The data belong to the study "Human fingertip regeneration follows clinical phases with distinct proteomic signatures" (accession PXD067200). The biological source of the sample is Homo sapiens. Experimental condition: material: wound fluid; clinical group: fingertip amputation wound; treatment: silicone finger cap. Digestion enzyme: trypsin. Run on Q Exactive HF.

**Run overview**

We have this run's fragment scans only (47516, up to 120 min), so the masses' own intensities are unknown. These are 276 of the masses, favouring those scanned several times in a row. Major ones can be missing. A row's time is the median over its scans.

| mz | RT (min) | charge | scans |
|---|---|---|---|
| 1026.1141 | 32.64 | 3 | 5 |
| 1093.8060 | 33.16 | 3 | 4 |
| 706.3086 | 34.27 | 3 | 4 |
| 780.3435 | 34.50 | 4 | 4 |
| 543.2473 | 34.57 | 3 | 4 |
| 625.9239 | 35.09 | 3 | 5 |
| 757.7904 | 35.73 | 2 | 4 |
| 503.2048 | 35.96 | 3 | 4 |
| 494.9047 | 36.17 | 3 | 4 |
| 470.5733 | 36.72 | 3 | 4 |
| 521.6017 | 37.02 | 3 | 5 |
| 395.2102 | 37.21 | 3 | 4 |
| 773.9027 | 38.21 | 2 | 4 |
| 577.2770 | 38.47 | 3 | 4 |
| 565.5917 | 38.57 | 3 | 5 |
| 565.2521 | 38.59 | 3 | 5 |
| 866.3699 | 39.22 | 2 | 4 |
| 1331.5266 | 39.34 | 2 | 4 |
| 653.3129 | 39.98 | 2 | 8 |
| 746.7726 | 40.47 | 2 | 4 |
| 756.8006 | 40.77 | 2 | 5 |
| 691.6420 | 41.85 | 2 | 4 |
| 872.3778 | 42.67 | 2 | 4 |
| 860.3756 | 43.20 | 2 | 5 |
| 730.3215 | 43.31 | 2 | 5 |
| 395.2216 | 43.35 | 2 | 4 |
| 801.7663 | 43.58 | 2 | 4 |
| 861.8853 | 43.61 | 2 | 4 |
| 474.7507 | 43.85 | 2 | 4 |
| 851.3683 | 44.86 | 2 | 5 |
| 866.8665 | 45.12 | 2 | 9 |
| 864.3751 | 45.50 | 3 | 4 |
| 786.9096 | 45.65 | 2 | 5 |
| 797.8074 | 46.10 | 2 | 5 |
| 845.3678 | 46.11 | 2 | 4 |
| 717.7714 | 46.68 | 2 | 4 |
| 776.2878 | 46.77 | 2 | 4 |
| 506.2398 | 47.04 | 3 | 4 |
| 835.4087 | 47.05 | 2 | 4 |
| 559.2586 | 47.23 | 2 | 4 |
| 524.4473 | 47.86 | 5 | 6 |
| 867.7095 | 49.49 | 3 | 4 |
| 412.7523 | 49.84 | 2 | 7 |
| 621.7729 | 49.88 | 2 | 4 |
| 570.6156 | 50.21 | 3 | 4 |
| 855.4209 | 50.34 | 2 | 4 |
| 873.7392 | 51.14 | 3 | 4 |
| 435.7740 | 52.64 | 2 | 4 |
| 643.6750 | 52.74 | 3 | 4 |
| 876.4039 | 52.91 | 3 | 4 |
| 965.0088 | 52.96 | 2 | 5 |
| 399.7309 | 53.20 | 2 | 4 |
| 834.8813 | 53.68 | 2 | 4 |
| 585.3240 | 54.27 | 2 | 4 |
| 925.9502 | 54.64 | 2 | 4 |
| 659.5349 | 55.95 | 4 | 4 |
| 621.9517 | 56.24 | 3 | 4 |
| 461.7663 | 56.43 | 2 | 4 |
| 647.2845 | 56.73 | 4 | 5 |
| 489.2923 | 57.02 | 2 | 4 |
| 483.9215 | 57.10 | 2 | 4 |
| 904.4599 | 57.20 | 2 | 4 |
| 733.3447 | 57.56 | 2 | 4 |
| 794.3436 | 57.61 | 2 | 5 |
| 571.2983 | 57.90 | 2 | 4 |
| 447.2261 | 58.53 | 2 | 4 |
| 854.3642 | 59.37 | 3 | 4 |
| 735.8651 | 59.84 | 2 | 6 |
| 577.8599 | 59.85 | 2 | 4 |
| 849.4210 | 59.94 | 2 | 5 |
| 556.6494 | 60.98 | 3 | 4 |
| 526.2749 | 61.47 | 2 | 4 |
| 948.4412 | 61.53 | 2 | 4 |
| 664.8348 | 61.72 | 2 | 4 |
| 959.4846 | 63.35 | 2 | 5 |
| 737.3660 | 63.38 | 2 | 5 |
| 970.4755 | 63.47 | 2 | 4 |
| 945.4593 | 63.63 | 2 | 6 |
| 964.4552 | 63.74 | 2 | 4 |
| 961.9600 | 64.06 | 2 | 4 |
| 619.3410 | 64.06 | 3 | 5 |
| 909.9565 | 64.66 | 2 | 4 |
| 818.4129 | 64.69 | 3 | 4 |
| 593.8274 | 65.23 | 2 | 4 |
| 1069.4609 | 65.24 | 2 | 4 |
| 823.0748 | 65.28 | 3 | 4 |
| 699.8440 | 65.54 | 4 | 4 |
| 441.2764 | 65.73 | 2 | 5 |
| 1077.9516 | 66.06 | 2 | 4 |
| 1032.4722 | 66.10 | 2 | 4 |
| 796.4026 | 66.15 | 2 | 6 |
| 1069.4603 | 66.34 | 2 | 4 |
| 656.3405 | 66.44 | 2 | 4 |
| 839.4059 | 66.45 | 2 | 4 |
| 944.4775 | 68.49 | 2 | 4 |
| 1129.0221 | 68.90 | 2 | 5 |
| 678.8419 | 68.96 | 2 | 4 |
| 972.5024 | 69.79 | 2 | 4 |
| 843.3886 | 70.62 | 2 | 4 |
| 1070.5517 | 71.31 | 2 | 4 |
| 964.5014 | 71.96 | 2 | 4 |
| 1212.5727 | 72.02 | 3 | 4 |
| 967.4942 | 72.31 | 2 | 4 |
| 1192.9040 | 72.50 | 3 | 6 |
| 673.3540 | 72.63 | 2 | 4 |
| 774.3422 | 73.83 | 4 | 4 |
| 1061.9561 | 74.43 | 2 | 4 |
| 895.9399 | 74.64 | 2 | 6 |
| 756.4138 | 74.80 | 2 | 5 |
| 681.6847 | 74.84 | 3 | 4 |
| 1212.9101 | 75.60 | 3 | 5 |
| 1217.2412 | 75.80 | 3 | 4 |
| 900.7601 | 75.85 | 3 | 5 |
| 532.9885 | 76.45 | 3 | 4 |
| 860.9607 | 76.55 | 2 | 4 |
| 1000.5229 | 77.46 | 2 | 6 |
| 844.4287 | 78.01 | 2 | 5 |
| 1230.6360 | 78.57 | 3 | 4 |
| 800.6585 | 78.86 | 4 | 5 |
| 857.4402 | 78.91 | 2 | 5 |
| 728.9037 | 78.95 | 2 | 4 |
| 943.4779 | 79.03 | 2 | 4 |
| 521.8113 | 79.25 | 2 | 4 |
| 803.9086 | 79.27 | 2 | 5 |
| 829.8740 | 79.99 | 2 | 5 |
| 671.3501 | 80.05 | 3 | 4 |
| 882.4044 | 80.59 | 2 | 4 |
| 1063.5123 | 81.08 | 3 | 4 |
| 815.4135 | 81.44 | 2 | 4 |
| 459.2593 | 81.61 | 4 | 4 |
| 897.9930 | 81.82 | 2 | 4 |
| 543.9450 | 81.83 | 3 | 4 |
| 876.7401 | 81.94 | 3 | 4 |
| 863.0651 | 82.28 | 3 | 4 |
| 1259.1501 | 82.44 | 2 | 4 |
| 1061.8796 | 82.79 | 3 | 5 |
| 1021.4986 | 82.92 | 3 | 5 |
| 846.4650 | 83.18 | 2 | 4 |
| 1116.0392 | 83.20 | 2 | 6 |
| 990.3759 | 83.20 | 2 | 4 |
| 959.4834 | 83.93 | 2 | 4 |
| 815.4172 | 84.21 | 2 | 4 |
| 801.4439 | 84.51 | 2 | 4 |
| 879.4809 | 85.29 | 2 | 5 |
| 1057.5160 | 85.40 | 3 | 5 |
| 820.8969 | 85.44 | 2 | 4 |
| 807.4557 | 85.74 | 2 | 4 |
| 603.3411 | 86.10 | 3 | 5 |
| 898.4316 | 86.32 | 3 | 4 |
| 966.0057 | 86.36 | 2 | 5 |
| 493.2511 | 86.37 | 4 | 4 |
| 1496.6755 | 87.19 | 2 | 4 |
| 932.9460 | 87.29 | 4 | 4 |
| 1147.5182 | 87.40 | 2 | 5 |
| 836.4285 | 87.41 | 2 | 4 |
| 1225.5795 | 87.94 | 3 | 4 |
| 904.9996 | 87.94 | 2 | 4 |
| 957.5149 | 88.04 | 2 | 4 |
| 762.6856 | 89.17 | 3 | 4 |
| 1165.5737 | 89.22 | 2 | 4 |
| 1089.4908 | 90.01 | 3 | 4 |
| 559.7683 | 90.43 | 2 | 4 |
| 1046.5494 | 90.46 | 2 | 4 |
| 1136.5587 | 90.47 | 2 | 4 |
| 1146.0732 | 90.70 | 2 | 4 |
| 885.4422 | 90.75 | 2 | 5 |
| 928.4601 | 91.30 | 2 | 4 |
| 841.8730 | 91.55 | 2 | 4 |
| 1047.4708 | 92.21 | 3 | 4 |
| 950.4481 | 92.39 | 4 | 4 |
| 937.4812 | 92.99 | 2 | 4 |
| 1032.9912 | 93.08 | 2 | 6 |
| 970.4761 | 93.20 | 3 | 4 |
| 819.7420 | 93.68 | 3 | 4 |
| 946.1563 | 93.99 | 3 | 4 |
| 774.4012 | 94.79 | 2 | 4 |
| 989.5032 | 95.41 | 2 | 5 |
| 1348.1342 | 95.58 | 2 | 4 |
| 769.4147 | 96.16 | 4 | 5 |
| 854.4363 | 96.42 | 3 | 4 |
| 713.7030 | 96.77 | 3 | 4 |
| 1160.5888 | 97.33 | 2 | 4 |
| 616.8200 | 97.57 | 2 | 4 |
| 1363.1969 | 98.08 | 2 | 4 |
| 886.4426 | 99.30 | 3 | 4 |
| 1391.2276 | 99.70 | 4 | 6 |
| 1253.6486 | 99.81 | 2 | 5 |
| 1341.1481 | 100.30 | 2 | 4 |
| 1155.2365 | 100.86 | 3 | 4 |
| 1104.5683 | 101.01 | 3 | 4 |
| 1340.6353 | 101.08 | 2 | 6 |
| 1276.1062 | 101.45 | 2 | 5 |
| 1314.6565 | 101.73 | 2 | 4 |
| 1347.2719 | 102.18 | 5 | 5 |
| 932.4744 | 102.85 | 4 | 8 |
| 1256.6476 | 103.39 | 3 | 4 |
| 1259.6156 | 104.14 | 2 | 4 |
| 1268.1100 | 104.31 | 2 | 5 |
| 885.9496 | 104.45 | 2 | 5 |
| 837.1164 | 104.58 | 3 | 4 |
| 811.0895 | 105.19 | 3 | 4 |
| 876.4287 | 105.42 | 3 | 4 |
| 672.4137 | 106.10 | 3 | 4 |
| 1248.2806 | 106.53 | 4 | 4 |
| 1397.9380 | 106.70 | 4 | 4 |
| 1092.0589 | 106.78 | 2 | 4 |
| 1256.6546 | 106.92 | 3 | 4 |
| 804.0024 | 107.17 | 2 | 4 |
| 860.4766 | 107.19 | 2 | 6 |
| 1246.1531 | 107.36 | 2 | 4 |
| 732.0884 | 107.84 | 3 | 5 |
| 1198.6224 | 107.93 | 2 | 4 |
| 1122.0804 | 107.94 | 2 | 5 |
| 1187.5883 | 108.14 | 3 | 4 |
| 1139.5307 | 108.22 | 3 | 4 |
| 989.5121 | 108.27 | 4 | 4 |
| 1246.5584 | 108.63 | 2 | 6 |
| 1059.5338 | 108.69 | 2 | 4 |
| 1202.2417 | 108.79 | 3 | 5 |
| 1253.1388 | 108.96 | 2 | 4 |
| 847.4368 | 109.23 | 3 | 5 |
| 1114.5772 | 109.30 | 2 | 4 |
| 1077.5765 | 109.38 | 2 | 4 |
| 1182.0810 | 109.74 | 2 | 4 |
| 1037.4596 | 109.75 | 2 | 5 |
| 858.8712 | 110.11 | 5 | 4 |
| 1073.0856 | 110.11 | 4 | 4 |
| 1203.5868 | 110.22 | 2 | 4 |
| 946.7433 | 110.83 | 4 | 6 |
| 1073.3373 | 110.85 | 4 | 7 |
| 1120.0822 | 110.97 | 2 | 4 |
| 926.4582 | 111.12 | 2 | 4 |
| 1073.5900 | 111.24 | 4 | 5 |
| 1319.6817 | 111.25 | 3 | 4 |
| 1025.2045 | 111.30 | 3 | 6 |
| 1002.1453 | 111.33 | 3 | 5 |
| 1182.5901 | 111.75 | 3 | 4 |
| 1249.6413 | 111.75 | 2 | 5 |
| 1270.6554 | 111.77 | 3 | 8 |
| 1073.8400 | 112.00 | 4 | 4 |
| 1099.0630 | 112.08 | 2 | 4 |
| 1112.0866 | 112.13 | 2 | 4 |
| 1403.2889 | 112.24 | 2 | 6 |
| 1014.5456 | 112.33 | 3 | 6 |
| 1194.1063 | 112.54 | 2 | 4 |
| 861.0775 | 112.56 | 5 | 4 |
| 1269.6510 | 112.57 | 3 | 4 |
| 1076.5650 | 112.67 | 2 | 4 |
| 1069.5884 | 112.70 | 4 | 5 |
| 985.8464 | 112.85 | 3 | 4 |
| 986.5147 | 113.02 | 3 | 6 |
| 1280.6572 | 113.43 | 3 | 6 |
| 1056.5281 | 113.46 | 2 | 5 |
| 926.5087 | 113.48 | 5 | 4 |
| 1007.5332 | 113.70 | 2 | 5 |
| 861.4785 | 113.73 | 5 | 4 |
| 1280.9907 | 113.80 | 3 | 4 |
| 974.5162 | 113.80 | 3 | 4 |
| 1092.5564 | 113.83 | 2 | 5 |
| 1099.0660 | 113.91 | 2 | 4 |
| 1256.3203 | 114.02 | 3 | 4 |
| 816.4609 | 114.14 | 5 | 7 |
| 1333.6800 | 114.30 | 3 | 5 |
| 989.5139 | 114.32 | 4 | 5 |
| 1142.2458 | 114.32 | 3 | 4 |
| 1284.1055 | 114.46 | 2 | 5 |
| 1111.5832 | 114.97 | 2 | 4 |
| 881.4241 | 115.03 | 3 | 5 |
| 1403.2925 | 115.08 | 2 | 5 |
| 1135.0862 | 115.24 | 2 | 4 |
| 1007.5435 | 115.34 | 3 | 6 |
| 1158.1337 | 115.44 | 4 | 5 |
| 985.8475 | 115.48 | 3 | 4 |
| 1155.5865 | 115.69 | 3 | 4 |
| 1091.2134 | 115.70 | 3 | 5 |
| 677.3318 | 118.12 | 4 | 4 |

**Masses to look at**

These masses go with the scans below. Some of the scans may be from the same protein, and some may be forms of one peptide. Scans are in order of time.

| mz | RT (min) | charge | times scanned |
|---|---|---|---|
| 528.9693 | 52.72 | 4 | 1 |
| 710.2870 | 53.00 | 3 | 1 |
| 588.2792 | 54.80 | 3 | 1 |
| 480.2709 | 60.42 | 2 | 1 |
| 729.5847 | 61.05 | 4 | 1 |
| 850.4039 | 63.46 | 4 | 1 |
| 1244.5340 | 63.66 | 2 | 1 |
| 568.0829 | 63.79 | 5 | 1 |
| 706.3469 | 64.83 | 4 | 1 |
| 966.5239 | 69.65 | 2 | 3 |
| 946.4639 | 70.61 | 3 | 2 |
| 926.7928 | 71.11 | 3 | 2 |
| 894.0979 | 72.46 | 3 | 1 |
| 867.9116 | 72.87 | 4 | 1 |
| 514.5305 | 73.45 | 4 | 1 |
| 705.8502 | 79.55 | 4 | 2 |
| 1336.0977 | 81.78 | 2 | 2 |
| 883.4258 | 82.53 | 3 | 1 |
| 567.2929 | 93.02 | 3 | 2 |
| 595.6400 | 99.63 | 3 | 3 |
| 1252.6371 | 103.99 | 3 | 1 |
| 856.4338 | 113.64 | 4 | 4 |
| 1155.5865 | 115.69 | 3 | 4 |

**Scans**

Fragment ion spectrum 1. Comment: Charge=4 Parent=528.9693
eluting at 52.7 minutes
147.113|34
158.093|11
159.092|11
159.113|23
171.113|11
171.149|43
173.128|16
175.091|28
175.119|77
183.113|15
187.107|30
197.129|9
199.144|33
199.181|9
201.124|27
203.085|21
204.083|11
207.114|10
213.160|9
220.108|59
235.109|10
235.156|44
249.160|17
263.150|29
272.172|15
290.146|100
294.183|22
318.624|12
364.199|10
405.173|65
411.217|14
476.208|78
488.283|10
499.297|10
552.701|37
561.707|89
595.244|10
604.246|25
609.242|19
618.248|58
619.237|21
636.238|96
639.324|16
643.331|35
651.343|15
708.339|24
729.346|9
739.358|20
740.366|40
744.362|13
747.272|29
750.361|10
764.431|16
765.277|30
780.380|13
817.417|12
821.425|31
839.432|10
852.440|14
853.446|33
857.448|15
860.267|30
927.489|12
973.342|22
Suggested sequence: (+26.02)-VHTEC(+57.02)C(+57.02)HGDLLEC(+57.02)ADDR, 85%
Source protein: Albumin (ALB, P02768)
Assigned peaks:
* 290.15 = y2+
* 636.24 = y5+
* 561.71 = b9++
* 476.21 = y4+
* 175.12 = y1+
* 405.17 = y3+
* 618.25 = b10++
* 235.16 = a2+
* 552.70 = b9-H2O++
* 765.28 = y6+
* 747.27 = y6-H2O+
* 263.15 = b2+
* 609.24 = b10-H2O++
* 318.62 = y5++
* 158.09 = y1-NH3+
* 364.20 = b3+

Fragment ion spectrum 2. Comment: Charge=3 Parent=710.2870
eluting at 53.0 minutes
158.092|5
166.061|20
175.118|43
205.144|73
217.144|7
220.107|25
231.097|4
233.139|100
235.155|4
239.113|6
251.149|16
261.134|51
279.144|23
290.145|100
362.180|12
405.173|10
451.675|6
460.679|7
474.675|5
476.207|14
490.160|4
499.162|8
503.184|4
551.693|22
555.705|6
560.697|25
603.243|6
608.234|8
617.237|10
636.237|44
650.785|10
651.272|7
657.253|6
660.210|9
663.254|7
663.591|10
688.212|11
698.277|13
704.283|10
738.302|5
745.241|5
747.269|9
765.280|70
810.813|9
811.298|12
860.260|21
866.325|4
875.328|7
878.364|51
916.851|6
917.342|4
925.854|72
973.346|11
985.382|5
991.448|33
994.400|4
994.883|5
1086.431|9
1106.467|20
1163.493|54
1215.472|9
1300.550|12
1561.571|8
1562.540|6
Against scan 1, this peptide measures about 15.99 Da heavier. The peaks in common include scan 1's y1+, y2+, y3+, y4+, y5+ and y6+. Shifted by that mass: that scan's b2+ to 279.14.
Suggested sequence: (+42.01)-VHTEC(+57.02)C(+57.02)HGDLLEC(+57.02)ADDR, 85%
Source protein: Albumin (ALB, P02768)
Assigned peaks:
* 290.15 = y2+
* 925.85 = y15++
* 765.28 = y6+
* 1163.49 = y10+
* 878.36 = y7+
* 261.13 = b2-H2O+
* 636.24 = y5+
* 175.12 = y1+
* 991.45 = y8+
* 560.70 = b9-H2O++
* 279.14 = b2+
* 1106.47 = y9+
* 251.15 = a2+
* 476.21 = y4+
* 1300.55 = y11+
* 362.18 = b3-H2O+
* 617.24 = b10-H2O++
* 663.59 = y16+++ M+1
* 704.28 = precursor-H2O+++
* 405.17 = y3+
* 650.79 = y11++
* 747.27 = y6-H2O+
* 810.81 = y13++
* 875.33 = y14++
* 663.25 = y16+++
* 916.85 = y15-H2O++
* 239.11 = internal HT
* 985.38 = y16-H2O++
* 158.09 = y1-NH3+
* 474.68 = b7-H2O++
* 738.30 = b12-H2O++
* 231.10 = internal TE
* 503.18 = b8-H2O++
* 917.34 = y15-NH3++
* 866.33 = y14-H2O++

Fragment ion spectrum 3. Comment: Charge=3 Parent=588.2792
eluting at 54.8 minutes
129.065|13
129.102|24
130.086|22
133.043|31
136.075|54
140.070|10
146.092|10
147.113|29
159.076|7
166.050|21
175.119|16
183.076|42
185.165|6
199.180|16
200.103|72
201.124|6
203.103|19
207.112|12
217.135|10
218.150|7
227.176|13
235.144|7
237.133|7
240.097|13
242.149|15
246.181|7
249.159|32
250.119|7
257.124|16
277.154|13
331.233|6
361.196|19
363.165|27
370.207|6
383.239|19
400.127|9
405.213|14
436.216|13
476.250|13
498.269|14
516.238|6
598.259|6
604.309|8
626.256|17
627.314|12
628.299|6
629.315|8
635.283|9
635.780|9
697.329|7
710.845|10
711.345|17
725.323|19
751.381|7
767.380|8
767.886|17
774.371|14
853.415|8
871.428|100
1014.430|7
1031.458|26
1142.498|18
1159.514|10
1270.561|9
Suggested sequence: AQYLQQC(+57.02)PFEDHVK, 99%
Source protein: Albumin (ALB, P02768)
Assigned peaks:
* 871.43 = y7+
* 200.10 = b2+
* 136.08 = imm Y
* 183.08 = b2-NH3+
* 249.16 = internal YL-CO
* 133.04 = imm C(cam)
* 147.11 = y1+
* 363.17 = b3+
* 1031.46 = y8+
* 129.10 = y1-H2O+
* 130.09 = y1-NH3+
* 383.24 = y3+
* 725.32 = internal PFEDHV
* 1142.50 = y9-NH3+
* 626.26 = internal PFEDH
* 257.12 = internal QQ
* 242.15 = internal LQ
* 498.27 = y4+
* 405.21 = internal QYL
* 774.37 = y6+
* 277.15 = internal YL
* 476.25 = b4+
* 436.22 = y7++
* 627.31 = y5+
* 1159.51 = y9+
* 635.78 = y10-NH3++
* 635.28 = y10-H2O++
* 1270.56 = y10-NH3+
* 604.31 = b5+
* 853.42 = y7-H2O+
* 237.13 = internal HV
* 246.18 = y2+
* 1014.43 = y8-NH3+
* 516.24 = y8++
* 370.21 = internal LQQ

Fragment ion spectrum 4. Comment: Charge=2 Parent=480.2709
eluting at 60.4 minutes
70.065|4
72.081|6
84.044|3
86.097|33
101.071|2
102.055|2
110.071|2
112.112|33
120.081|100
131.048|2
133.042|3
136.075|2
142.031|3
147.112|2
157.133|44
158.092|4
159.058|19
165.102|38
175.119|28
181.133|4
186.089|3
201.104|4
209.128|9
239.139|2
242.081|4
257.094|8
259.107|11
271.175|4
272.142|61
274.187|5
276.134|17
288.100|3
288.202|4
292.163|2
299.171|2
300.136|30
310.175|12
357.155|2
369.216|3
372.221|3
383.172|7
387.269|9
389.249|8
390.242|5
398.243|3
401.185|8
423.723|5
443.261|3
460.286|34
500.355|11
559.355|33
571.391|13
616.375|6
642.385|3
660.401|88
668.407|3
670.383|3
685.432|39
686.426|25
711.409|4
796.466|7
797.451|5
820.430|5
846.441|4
Suggested sequence: (+26.02)-LC(+57.02)TVATLR, 90%
Source protein: Albumin (ALB, P02768)
Assigned peaks:
* 660.40 = y6+
* 272.14 = a2+
* 460.29 = y4+
* 112.11 = a1+
* 86.10 = imm L/I
* 559.36 = y5+
* 300.14 = b2+
* 175.12 = y1+
* 389.25 = y3+
* 401.19 = b3+
* 383.17 = b3-H2O+
* 72.08 = imm V
* 820.43 = y7+
* 271.18 = y2-NH3+
* 288.20 = y2+
* 158.09 = y1-NH3+
* 642.39 = y6-H2O+
* 133.04 = imm C(cam)
* 372.22 = y3-NH3+
* 443.26 = y4-NH3+

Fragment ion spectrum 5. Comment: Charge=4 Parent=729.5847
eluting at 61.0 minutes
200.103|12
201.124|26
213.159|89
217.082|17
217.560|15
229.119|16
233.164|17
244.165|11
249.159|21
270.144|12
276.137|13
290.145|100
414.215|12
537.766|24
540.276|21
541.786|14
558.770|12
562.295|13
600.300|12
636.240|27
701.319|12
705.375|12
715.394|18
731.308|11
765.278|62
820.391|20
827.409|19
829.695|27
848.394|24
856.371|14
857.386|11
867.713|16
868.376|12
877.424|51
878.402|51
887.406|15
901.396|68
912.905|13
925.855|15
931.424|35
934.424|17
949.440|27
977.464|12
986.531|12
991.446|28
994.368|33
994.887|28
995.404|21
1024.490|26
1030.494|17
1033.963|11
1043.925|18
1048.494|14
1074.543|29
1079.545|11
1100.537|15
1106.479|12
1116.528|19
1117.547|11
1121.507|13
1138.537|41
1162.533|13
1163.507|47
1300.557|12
Suggested sequence: LVTDLTK(+58.01)VHTEC(+57.02)C(+57.02)HGDLLEC(+57.02)ADDR, 35%
Source protein: Albumin (ALB, P02768), if the peptide is right
Assigned peaks:
* 290.15 = y2+
* 213.16 = b2+
* 765.28 = y6+
* 1163.51 = y10+
* 991.45 = y8+
* 829.70 = y20+++
* 636.24 = y5+
* 1043.93 = y17++
* 925.86 = y15++
* 1300.56 = y11+
* 1106.48 = y9+

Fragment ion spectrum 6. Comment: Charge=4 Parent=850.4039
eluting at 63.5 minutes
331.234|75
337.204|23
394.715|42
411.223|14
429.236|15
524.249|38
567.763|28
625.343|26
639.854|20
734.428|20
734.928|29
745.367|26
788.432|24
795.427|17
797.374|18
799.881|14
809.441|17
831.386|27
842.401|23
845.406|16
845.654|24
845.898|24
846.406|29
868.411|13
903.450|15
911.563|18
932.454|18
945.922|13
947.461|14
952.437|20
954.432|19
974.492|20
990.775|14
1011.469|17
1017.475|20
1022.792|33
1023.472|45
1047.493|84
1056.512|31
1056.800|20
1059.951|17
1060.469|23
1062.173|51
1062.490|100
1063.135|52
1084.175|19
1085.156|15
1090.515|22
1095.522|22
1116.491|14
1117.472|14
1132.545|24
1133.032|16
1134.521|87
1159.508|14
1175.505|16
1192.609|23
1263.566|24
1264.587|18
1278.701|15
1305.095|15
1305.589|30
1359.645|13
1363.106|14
Suggested sequence: LVTDLTK(+43.01)VHTEC(+57.02)C(+57.02)HGDLLEC(+57.02)ADDRADLAK, 35%
Source protein: Albumin (ALB, P02768), if the peptide is right
Assigned peaks:
* 1134.52 = y10+
* 331.23 = y3+
* 1023.47 = b26+++
* 394.72 = y7++
* 567.76 = y10++
* 831.39 = y15++
* 745.37 = y13++
* 845.90 = precursor-H2O++++
* 1263.57 = y11+
* 788.43 = y7+
* 337.20 = y6++
* 974.49 = y9+
* 1059.95 = y18++
* 1133.03 = b19++
* 429.24 = b4+
* 903.45 = y8+
* 1117.47 = y10-NH3+
* 1116.49 = y10-H2O+
* 990.78 = y25+++
* 411.22 = b4-H2O+

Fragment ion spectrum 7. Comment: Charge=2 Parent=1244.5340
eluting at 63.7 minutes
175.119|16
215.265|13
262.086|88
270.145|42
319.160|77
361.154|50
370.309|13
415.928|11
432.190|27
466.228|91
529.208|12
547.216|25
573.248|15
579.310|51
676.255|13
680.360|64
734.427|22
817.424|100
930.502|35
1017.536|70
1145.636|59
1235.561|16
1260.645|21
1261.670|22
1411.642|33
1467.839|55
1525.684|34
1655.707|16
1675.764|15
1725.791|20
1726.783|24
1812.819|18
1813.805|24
Suggested sequence: TC(+57.02)VADESAENC(+47.98)DKSLHTLFGDK, 90%
Source protein: Albumin (ALB, P02768)
Assigned peaks:
* 817.42 = y7+
* 466.23 = y4+
* 262.09 = b2+
* 319.16 = y3+
* 1017.54 = y9+
* 680.36 = y6+
* 1145.64 = y10+
* 579.31 = y5+
* 361.15 = b3+
* 930.50 = y8+
* 1525.68 = y13+
* 1411.64 = y12+
* 432.19 = b4+
* 547.22 = b5+
* 1726.78 = y15+ M+1
* 1260.65 = y11+
* 1725.79 = y15+
* 1812.82 = y16+
* 676.26 = b6+
* 529.21 = b5-H2O+

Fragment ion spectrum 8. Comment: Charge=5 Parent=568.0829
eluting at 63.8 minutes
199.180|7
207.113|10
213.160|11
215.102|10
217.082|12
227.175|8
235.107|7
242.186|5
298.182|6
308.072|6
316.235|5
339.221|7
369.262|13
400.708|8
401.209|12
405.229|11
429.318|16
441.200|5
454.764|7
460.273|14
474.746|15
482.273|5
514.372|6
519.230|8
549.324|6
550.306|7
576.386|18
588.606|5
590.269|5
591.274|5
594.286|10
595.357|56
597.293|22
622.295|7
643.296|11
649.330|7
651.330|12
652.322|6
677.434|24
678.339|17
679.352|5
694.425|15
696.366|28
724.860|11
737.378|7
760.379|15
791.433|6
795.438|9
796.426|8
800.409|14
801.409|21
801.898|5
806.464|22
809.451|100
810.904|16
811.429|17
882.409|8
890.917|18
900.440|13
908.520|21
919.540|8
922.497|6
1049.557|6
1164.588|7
Suggested sequence: LVRPEVDVM(+15.99)C(+57.02)TAFHDNEETFLK(+42.05)K, 30%
Source protein: Albumin (ALB, P02768), if the peptide is right
Assigned peaks:
* 809.45 = b7+
* 595.36 = b5+
* 908.52 = b8+
* 694.43 = b6+
* 369.26 = b3+
* 213.16 = b2+
* 405.23 = b7++
* 454.76 = b8++
* 298.18 = b5++
* 482.27 = internal VRPE
* 441.20 = internal PEVD

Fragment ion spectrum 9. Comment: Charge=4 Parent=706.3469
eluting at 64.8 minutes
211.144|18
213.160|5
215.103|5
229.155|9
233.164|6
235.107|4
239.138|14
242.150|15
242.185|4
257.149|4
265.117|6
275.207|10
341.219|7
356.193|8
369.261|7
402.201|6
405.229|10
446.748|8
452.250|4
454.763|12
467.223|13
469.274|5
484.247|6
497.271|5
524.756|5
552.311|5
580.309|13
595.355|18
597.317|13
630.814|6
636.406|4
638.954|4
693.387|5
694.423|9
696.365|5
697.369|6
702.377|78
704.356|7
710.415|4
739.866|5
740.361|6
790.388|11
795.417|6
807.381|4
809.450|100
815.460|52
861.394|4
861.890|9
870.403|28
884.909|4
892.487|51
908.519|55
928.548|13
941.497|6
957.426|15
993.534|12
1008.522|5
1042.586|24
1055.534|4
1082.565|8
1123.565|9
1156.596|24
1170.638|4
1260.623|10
Suggested sequence: LVRPEVDVM(+15.99)C(+57.02)T(+27.99)AFHDNEETFLKK, 90%
Source protein: Albumin (ALB, P02768)
Assigned peaks:
* 809.45 = b7+
* 908.52 = b8+
* 595.36 = b5+
* 454.76 = b8++
* 1260.62 = y10+
* 405.23 = b7++
* 275.21 = y2+
* 694.42 = b6+
* 1123.57 = y9+
* 369.26 = b3+
* 630.81 = y10++
* 740.36 = y12++ M+1
* 739.87 = y12++
* 213.16 = b2+
* 638.95 = y15+++
* 636.41 = y5+

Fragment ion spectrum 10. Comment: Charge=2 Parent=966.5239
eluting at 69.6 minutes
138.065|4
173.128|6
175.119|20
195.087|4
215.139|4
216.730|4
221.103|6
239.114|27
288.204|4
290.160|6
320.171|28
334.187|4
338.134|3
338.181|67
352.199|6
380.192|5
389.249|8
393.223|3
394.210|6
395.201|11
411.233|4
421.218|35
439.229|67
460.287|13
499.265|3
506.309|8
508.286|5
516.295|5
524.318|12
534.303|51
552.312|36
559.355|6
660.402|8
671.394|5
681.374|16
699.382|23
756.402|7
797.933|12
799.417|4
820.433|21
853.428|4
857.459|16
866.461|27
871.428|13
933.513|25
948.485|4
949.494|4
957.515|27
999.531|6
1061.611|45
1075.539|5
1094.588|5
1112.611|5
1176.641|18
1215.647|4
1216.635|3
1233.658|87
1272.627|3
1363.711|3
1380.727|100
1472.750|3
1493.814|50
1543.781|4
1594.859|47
Relative to scan 4, the neutral mass is about 972.51 Da heavier. Recurring here: that scan's y1+, y2+, y3+, y4+, y5+, y6+ and y7+. Shifted by that mass: scan 4's b2+ to 1272.63 (b11+ here).
Suggested sequence: SLHTLFGDKLC(+57.02)TVATLR, 99%
Source protein: Albumin (ALB, P02768)
Assigned peaks:
* 1380.73 = y12+
* 1233.66 = y11+
* 439.23 = b4+
* 338.18 = b3+
* 534.30 = b5-H2O+
* 1493.81 = y13+
* 1594.86 = y14+
* 1061.61 = y9+
* 552.31 = b5+
* 421.22 = b4-H2O+
* 320.17 = b3-H2O+
* 866.46 = y15++
* 239.11 = internal HT
* 957.52 = precursor-H2O++
* 933.51 = y8+
* 699.38 = b6+
* 820.43 = y7+
* 175.12 = y1+
* 1176.64 = y10+
* 857.46 = y15-H2O++
* 681.37 = b6-H2O+
* 460.29 = y4+
* 871.43 = b8+
* 797.93 = y14++
* 524.32 = a5+
* 660.40 = y6+
* 389.25 = y3+
* 756.40 = b7+
* 999.53 = b9+
* 559.36 = y5+
* 221.10 = internal HT-H2O
* 173.13 = a2+
* 352.20 = internal LHT
* 1112.61 = b10+
* 1094.59 = b10-H2O+
* 411.23 = a4+
* 288.20 = y2+
* 215.14 = internal TL
* 334.19 = internal LHT-H2O
* 1215.65 = y11-H2O+
* 1543.78 = b14+
* 1363.71 = y12-NH3+
* 1216.64 = y11-NH3+
* 1472.75 = b13+
* 1272.63 = b11+
* 499.27 = internal HTLF

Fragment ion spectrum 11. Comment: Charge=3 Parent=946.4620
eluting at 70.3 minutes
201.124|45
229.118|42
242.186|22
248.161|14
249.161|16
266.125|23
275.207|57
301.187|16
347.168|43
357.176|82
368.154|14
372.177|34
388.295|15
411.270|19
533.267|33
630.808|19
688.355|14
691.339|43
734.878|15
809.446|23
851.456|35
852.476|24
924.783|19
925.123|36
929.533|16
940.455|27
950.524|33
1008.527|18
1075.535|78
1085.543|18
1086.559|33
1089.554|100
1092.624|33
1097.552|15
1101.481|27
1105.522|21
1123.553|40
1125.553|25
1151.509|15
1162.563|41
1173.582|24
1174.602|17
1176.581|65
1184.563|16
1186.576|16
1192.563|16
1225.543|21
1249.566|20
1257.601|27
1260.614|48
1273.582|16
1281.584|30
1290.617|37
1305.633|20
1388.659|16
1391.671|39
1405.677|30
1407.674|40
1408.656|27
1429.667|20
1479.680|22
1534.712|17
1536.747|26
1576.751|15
Suggested sequence: unknown

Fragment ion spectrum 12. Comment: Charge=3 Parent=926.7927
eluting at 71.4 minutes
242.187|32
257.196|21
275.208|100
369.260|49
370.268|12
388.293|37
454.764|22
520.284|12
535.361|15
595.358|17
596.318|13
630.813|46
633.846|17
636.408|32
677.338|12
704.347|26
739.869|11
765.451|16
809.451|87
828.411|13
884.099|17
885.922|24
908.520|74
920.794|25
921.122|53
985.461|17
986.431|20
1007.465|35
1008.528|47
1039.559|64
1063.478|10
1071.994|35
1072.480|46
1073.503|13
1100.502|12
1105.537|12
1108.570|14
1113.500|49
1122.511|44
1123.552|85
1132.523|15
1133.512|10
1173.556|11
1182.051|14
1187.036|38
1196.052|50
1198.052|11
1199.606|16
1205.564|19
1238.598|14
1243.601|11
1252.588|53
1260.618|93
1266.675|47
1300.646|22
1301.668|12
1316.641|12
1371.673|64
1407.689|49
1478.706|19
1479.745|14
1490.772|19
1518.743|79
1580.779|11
Relative to scan 9, the neutral mass is about 44.00 Da lighter. Recurring here: that scan's b8+, b8++, y2+, y5+, y9+, y10+, y10++ and y12++.
Suggested sequence: LVRPEVDVMC(+57.02)TAFHDNEETFLKK, 99%
Source protein: Albumin (ALB, P02768)
Assigned peaks:
* 275.21 = y2+
* 1260.62 = y10+
* 809.45 = b7+
* 1123.55 = y9+
* 1518.74 = b13+
* 908.52 = b8+
* 1039.56 = b9+
* 1371.67 = b12+
* 1252.59 = b21++
* 921.12 = precursor-NH3+++
* 1196.05 = b20++
* 1407.69 = y11+
* 369.26 = b3+
* 1113.50 = b19-H2O++
* 1008.53 = y8+
* 630.81 = y10++
* 1122.51 = b19++
* 1187.04 = b20-H2O++
* 388.29 = y3+
* 1007.47 = b17++
* 1071.99 = b18++
* 242.19 = internal LK
* 636.41 = y5+
* 704.35 = y11++
* 920.79 = precursor-H2O+++
* 885.92 = b15++
* 454.76 = b8++
* 1300.65 = b11+
* 257.20 = y2-H2O+
* 1205.56 = y20++
* 1478.71 = y12+
* 595.36 = b5+
* 985.46 = y16++
* 765.45 = y6+
* 1199.61 = b10+
* 535.36 = y4+
* 828.41 = b14++
* 520.28 = b9++
* 1105.54 = y9-H2O+
* 1316.64 = b22++
* 677.34 = b12-H2O++
* 1243.60 = y10-NH3+
* 739.87 = y12++
* 1063.48 = b18-NH3++

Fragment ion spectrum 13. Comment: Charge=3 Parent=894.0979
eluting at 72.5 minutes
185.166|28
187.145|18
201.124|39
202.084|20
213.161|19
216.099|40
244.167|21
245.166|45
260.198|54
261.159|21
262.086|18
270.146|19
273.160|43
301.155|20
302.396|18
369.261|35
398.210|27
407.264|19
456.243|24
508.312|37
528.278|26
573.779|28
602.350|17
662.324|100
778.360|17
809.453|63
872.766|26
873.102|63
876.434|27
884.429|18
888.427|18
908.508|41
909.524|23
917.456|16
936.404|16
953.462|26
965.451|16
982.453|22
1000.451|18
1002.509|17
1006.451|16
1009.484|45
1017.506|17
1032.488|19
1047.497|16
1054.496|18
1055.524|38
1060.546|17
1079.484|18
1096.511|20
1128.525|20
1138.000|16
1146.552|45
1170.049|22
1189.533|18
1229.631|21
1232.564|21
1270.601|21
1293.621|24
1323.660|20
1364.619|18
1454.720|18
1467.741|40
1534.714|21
Suggested sequence: none found

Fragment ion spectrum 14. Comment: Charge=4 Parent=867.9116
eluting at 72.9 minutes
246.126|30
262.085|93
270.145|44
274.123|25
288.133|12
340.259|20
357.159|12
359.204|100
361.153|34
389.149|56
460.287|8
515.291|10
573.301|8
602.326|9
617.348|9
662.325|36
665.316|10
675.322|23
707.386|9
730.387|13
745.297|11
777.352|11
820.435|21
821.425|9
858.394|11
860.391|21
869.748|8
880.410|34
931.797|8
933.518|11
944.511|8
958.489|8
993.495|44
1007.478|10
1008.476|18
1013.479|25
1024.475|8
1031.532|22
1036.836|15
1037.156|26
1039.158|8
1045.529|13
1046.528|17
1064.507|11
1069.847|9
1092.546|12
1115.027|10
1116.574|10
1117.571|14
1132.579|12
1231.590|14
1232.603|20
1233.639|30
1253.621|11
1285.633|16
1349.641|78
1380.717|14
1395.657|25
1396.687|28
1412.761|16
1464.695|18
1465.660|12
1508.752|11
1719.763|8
Suggested sequence: TC(+57.02)VADESAENC(+57.02)DKSLH(+57.02)TLFGDKLC(+57.02)TVATLR, 15%; TC(+57.02)VADESAENC(+57.02)DK(+57.02)SLHTLFGDKLC(+57.02)TVATLR, 15%
Source protein: Albumin (ALB, P02768), if the peptide is right
Assigned peaks under the best match:
* 262.09 = b2+
* 361.15 = b3+
* 1233.64 = y11+
* 820.44 = y7+
* 1036.84 = y27+++
* 1380.72 = y12+
* 745.30 = b7-H2O+
* 1253.62 = y21++
* 933.52 = y8+
* 1116.57 = y19++
* 1069.85 = y28+++
* 931.80 = y24+++
* 460.29 = y4+

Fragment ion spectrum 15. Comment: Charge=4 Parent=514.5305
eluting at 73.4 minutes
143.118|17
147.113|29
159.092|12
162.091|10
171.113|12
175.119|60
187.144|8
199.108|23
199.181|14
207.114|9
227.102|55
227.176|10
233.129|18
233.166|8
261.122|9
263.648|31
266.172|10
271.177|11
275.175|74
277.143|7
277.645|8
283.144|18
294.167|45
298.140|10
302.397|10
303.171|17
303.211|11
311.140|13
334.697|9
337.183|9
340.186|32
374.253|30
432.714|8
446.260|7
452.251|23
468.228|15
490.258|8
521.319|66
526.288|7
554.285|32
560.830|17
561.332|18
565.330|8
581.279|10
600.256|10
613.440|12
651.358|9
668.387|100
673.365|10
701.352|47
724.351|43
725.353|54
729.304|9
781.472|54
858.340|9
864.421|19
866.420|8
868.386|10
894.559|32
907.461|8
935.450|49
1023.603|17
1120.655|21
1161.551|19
Suggested sequence: RHPYFYAPELLFFAKR, 99%
Source protein: Albumin (ALB, P02768)
Assigned peaks:
* 668.39 = y5+
* 521.32 = y4+
* 175.12 = y1+
* 227.10 = internal PE
* 781.47 = y6+
* 935.45 = b7+
* 701.35 = b5+
* 294.17 = b2+
* 554.29 = b4+
* 894.56 = y7+
* 340.19 = internal PEL
* 374.25 = y3+
* 199.11 = internal PE-CO
* 452.25 = y11+++
* 1120.66 = y9+
* 864.42 = b6+
* 1161.55 = b9+
* 561.33 = y9++ M+1
* 233.13 = internal PY-CO
* 283.14 = internal YF-CO
* 560.83 = y9++
* 1023.60 = y8+
* 468.23 = b7++
* 199.18 = internal LL-CO
* 311.14 = internal YF
* 303.21 = y2+
* 227.18 = internal LL
* 581.28 = b9++
* 266.17 = a2+
* 298.14 = internal APE
* 651.36 = y5-NH3+
* 334.70 = y5++
* 261.12 = internal PY
* 907.46 = a7+
* 277.65 = b4++
* 432.71 = b6++
* 277.14 = b2-NH3+
* 526.29 = a4+

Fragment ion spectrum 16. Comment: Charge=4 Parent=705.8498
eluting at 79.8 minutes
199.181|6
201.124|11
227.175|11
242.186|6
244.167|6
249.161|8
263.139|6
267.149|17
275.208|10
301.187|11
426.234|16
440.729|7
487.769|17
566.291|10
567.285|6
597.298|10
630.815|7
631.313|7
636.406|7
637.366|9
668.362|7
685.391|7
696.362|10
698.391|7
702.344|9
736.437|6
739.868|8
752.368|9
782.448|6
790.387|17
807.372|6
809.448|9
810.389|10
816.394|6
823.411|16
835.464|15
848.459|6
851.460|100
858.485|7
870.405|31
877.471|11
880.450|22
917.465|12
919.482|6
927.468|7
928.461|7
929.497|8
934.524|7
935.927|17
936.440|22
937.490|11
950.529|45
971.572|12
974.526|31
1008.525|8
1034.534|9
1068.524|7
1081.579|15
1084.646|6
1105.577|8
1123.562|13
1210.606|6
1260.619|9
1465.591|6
Relative to scan 12, the neutral mass is about 42.01 Da heavier. Shared peaks include that scan's y2+, y5+, y8+, y9+, y10+, y10++ and y12++. Shifted by that mass: that scan's b5+ to 637.37, b7+ to 851.46, b8+ to 950.53, b9+ to 1081.58.
Suggested sequence: (+42.01)-LVRPEVDVMC(+57.02)TAFHDNEETFLKK, 60%
Source protein: Albumin (ALB, P02768), if the peptide is right
Assigned peaks:
* 851.46 = b7+
* 950.53 = b8+
* 870.41 = y14++
* 935.93 = y15++
* 790.39 = y13++
* 426.23 = b7++
* 1081.58 = b9+
* 1123.56 = y9+
* 227.18 = a2+
* 877.47 = y7-NH3+
* 275.21 = y2+
* 1260.62 = y10+
* 637.37 = b5+
* 739.87 = y12++
* 1008.53 = y8+
* 631.31 = y10++ M+1
* 636.41 = y5+
* 630.82 = y10++
* 242.19 = internal LK
* 736.44 = b6+

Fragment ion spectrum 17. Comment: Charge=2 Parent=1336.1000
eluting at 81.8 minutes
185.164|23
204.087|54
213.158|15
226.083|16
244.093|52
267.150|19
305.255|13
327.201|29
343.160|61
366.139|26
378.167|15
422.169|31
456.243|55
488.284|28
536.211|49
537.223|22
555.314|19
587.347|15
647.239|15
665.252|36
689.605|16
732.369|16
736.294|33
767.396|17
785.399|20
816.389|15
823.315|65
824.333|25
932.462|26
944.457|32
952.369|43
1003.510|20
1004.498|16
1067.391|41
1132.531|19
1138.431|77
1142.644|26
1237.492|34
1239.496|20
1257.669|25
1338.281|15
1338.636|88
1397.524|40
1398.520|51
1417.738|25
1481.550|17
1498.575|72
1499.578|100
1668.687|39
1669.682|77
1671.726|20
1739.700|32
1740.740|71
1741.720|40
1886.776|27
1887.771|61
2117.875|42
Suggested sequence: LVNEVTEFAK(+42.01)TC(+57.02)VADESAENC(+57.02)DK, 90%
Source protein: Albumin (ALB, P02768)
Assigned peaks:
* 1499.58 = y13+ M+1
* 1138.43 = y10+
* 1669.68 = y14+ M+1
* 1498.58 = y13+
* 823.32 = y7+
* 343.16 = internal VNE
* 456.24 = b4+
* 244.09 = internal NE
* 1398.52 = y12+ M+1
* 536.21 = y4+
* 952.37 = y8+
* 1067.39 = y9+
* 1397.52 = y12+
* 1668.69 = y14+
* 665.25 = y5+
* 1237.49 = y11+
* 736.29 = y6+
* 1739.70 = y15+
* 422.17 = y3+
* 327.20 = b3+
* 1886.78 = y16+
* 932.46 = b8+
* 185.16 = a2+
* 785.40 = b7+
* 1003.51 = b9+
* 555.31 = b5+
* 1481.55 = y13-NH3+
* 226.08 = internal NE-H2O
* 213.16 = b2+
* 647.24 = y5-H2O+
* 378.17 = internal TEF

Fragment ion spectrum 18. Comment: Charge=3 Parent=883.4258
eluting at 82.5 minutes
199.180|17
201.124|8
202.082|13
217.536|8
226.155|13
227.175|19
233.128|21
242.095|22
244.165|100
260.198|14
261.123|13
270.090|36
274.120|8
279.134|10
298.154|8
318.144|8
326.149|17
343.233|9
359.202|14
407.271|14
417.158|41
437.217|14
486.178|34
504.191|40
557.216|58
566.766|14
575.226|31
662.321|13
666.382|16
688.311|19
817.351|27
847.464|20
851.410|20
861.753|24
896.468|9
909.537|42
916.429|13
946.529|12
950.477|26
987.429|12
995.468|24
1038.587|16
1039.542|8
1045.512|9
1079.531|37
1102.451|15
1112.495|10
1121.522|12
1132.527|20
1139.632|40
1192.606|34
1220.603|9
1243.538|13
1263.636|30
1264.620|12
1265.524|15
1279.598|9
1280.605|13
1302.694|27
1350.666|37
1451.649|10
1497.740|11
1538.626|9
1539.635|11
Suggested sequence: LVRPEVD(-18.01)VM(+15.99)C(+57.02)TAFHDNEETFLK, 15%; LVRPEVDVM(+15.99)C(+57.02)T(-18.01)AFHDNEETFLK, 15%; LVRPE(-18.01)VDVM(+15.99)C(+57.02)TAFHDNEETFLK, 10%
Source protein: Albumin (ALB, P02768), if the peptide is right
Assigned peaks under the best match:
* 995.47 = y8+
* 1132.53 = y9+
* 566.77 = y9++
* 260.20 = y2+
* 407.27 = y3+
* 1280.61 = b11-H2O+
* 1112.50 = b19-H2O++
* 1279.60 = y10+

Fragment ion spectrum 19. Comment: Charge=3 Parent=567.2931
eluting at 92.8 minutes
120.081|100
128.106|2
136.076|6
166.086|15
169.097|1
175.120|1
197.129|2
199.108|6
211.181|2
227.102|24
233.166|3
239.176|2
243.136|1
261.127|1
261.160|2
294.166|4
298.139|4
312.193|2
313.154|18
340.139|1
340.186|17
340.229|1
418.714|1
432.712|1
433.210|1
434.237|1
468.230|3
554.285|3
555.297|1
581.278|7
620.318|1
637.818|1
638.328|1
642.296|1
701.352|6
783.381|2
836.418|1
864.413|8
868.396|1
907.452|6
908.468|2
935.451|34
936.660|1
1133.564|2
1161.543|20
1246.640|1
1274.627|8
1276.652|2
Against scan 15, this peptide measures about 355.24 Da lighter. Recurring here: scan 15's b4+, b5+, b6+, b6++, b7+, b7++, b9+ and b9++. Moved by the same mass: scan 15's y4+ to 166.09 (y1+ here), y5+ to 313.15 (y2+ here).
Suggested sequence: RHPYFYAPELLFF, 99%
Source protein: Albumin (ALB, P02768)
Assigned peaks:
* 120.08 = imm F
* 935.45 = b7+
* 227.10 = internal PE
* 1161.54 = b9+
* 313.15 = y2+
* 340.19 = internal PEL
* 166.09 = y1+
* 864.41 = b6+
* 1274.63 = b10+
* 581.28 = b9++
* 907.45 = a7+
* 701.35 = b5+
* 199.11 = internal PE-CO
* 136.08 = imm Y
* 298.14 = internal APE
* 294.17 = b2+
* 554.29 = b4+
* 468.23 = b7++
* 233.17 = internal LF-CO
* 261.16 = internal LF
* 169.10 = internal AP
* 1246.64 = a10+
* 836.42 = a6+
* 637.82 = b10++
* 432.71 = b6++
* 243.14 = internal EL

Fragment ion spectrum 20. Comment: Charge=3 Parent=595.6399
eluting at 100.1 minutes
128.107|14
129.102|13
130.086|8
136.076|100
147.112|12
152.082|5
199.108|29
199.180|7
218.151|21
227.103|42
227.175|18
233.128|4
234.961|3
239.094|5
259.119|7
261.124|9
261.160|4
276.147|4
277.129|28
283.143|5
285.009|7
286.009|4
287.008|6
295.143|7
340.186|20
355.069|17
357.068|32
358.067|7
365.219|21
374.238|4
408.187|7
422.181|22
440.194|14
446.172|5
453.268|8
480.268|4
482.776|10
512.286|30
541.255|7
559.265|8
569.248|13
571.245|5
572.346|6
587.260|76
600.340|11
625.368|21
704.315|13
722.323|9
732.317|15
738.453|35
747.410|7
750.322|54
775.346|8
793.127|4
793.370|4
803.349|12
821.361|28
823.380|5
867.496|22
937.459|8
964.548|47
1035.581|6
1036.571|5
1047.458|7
Suggested sequence: (+42.01)-HPYFYAPELLFFAK, 85%
Source protein: Albumin (ALB, P02768)
Assigned peaks:
* 136.08 = imm Y
* 587.26 = b4+
* 750.32 = b5+
* 964.55 = y8+
* 227.10 = internal PE
* 738.45 = y6+
* 512.29 = y4+
* 199.11 = internal PE-CO
* 821.36 = b6+
* 277.13 = b2+
* 867.50 = y7+
* 422.18 = b3-H2O+
* 365.22 = y3+
* 218.15 = y2+
* 625.37 = y5+
* 340.19 = internal PEL
* 227.18 = internal LL
* 732.32 = b5-H2O+
* 440.19 = b3+
* 569.25 = b4-H2O+
* 129.10 = y1-H2O+
* 147.11 = y1+
* 803.35 = b6-H2O+
* 600.34 = internal PELLF
* 482.78 = y8++
* 261.12 = internal PY
* 559.27 = a4+
* 453.27 = internal PELL
* 130.09 = y1-NH3+
* 199.18 = internal LL-CO
* 259.12 = b2-H2O+
* 295.14 = internal FF
* 747.41 = internal PELLFF
* 1047.46 = b8+
* 1035.58 = y9+
* 152.08 = a1+
* 261.16 = internal LF
* 793.37 = a6+
* 233.13 = internal PY-CO

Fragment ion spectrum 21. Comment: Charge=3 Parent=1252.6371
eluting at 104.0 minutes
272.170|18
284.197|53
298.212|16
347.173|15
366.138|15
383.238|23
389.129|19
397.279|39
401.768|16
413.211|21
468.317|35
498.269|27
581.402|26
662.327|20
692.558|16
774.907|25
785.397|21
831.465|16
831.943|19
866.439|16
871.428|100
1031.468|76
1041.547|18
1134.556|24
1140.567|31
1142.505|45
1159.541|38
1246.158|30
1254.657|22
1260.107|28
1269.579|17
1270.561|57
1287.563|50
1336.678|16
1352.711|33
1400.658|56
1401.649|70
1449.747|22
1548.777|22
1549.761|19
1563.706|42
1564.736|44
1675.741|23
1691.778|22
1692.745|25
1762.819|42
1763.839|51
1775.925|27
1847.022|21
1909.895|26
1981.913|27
Suggested sequence: FK(+58.01)DLGEENFKALVLIAFAQYLQQC(+57.02)PFEDHVK, 20%; FKDLGEENFK(+58.01)ALVLIAFAQYLQQC(+57.02)PFEDHVK, 15%
Source protein: Albumin (ALB, P02768), if the peptide is right
Assigned peaks under the best match:
* 871.43 = y7+
* 1031.47 = y8+
* 1401.65 = y11+ M+1
* 1270.56 = y10-NH3+
* 1400.66 = y11+
* 284.20 = internal ALV
* 1287.56 = y10+
* 1142.51 = y9-NH3+
* 1762.82 = y14+
* 1563.71 = y12+
* 397.28 = internal ALVL
* 1159.54 = y9+
* 498.27 = y4+
* 1775.93 = b15+
* 1909.90 = y15+
* 383.24 = y3+
* 1691.78 = y13+
* 1847.02 = b16+
* 831.94 = b14++
* 1549.76 = b13+
* 1269.58 = y10-H2O+
* 298.21 = internal LIA
* 347.17 = internal FAQ

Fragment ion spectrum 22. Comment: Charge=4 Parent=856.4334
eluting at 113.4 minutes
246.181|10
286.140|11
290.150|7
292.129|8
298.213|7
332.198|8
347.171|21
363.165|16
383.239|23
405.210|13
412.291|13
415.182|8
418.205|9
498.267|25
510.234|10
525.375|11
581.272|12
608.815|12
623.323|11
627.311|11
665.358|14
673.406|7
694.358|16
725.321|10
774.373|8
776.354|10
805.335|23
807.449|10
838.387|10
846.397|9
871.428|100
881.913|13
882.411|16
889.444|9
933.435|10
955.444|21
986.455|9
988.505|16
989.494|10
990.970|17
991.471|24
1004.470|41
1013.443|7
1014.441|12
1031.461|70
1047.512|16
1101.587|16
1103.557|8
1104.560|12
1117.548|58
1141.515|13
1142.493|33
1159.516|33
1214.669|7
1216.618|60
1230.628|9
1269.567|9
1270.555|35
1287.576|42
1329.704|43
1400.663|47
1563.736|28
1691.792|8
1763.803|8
Against scan 3, this peptide measures about 1659.89 Da heavier. Recurring here: that scan's y2+, y3+, y4+, y5+, y6+, y7+, y8+ and y9+.
Suggested sequence: DLGEENFKALVLIAFAQYLQQC(+57.02)PFEDHVK, 99%
Source protein: Albumin (ALB, P02768)
Assigned peaks:
* 871.43 = y7+
* 1031.46 = y8+
* 1216.62 = b11+
* 1117.55 = b10+
* 1400.66 = y11+
* 1329.70 = b12+
* 1287.58 = y10+
* 1004.47 = b9+
* 1270.56 = y10-NH3+
* 1159.52 = y9+
* 1142.49 = y9-NH3+
* 1563.74 = y12+
* 498.27 = y4+
* 991.47 = y16++ M+1
* 805.34 = b7+
* 383.24 = y3+
* 347.17 = internal FAQ
* 955.44 = y15++
* 990.97 = y16++
* 363.17 = internal AQY
* 1047.51 = y17++
* 882.41 = y14++ M+1
* 665.36 = b12++
* 412.29 = internal KALV
* 1141.52 = y9-H2O+
* 881.91 = y14++
* 405.21 = internal QYL
* 608.82 = b11++
* 1014.44 = y8-NH3+
* 627.31 = y5+
* 286.14 = b3+
* 510.23 = internal FAQY
* 725.32 = internal PFEDHV
* 246.18 = y2+
* 933.44 = b8+
* 418.21 = internal AFAQ
* 846.40 = y13++
* 986.46 = b9-H2O+
* 1269.57 = y10-H2O+
* 332.20 = internal IAF
* 774.37 = y6+
* 292.13 = internal QY
* 415.18 = b4+
* 1691.79 = y13+
* 1013.44 = y8-H2O+
* 298.21 = internal LIA
* 290.15 = internal AFA

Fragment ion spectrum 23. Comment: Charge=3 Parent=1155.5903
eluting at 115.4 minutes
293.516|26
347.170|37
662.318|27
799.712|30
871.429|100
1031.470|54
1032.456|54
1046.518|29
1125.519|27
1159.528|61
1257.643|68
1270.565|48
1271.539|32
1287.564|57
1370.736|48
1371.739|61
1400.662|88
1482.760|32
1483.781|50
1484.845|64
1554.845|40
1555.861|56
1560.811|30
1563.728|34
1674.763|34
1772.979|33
Suggested sequence: DLGEENFK(+42.05)ALVLIAFAQYLQQC(+57.02)PFEDHVK, 35%
Source protein: Albumin (ALB, P02768), if the peptide is right
Assigned peaks:
* 871.43 = y7+
* 1400.66 = y11+
* 1484.85 = b13+
* 1159.53 = y9+
* 1371.74 = b12+
* 1287.56 = y10+
* 1555.86 = b14+
* 1031.47 = y8+
* 1270.57 = y10-NH3+
* 347.17 = internal FAQ
* 1563.73 = y12+
* 1674.76 = y13-NH3+
* 1046.52 = b9+

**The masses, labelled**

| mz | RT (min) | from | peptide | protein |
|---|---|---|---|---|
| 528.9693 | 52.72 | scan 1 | (+26.02)-VHTEC(+57.02)C(+57.02)HGDLLEC(+57.02)ADDR | ALB |
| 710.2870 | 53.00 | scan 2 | (+42.01)-VHTEC(+57.02)C(+57.02)HGDLLEC(+57.02)ADDR | ALB |
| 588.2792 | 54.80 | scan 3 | AQYLQQC(+57.02)PFEDHVK | ALB |
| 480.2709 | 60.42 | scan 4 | (+26.02)-LC(+57.02)TVATLR | ALB |
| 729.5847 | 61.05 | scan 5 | LVTDLTK(+58.01)VHTEC(+57.02)C(+57.02)HGDLLEC(+57.02)ADDR (only a guess) | ALB, if the peptide is right |
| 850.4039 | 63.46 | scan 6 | LVTDLTK(+43.01)VHTEC(+57.02)C(+57.02)HGDLLEC(+57.02)ADDRADLAK (only a guess) | ALB, if the peptide is right |
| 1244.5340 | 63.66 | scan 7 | TC(+57.02)VADESAENC(+47.98)DKSLHTLFGDK | ALB |
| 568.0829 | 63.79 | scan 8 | LVRPEVDVM(+15.99)C(+57.02)TAFHDNEETFLK(+42.05)K (only a guess) | ALB, if the peptide is right |
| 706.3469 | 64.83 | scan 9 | LVRPEVDVM(+15.99)C(+57.02)T(+27.99)AFHDNEETFLKK | ALB |
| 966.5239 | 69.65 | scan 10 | SLHTLFGDKLC(+57.02)TVATLR | ALB |
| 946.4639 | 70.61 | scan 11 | unlabelled | - |
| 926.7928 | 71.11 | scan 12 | LVRPEVDVMC(+57.02)TAFHDNEETFLKK | ALB |
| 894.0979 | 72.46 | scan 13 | unlabelled | - |
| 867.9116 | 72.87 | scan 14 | TC(+57.02)VADESAENC(+57.02)DKSLH(+57.02)TLFGDKLC(+57.02)TVATLR (only a guess) | ALB, if the peptide is right |
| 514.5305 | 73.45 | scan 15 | RHPYFYAPELLFFAKR | ALB |
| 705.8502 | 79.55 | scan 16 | (+42.01)-LVRPEVDVMC(+57.02)TAFHDNEETFLKK (uncertain) | ALB, if the peptide is right |
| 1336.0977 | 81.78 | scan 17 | LVNEVTEFAK(+42.01)TC(+57.02)VADESAENC(+57.02)DK | ALB |
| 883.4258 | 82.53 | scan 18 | LVRPEVD(-18.01)VM(+15.99)C(+57.02)TAFHDNEETFLK (only a guess) | ALB, if the peptide is right |
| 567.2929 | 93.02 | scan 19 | RHPYFYAPELLFF | ALB |
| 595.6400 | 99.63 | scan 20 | (+42.01)-HPYFYAPELLFFAK | ALB |
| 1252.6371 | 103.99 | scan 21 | FK(+58.01)DLGEENFKALVLIAFAQYLQQC(+57.02)PFEDHVK (only a guess) | ALB, if the peptide is right |
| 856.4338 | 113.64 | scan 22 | DLGEENFKALVLIAFAQYLQQC(+57.02)PFEDHVK | ALB |
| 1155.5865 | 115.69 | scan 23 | DLGEENFK(+42.05)ALVLIAFAQYLQQC(+57.02)PFEDHVK (only a guess) | ALB, if the peptide is right |

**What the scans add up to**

- Scans 1, 2, 3, 4, 7, 9, 10, 12, 15, 17, 19, 20 and 22: 11 peptides of Albumin (ALB, P02768). These scans cover residues 37-105, 139-161, 169-184 and 265-281 of its 609 residues. Scans 5, 6, 8, 14, 16, 18, 21 and 23 may belong here too.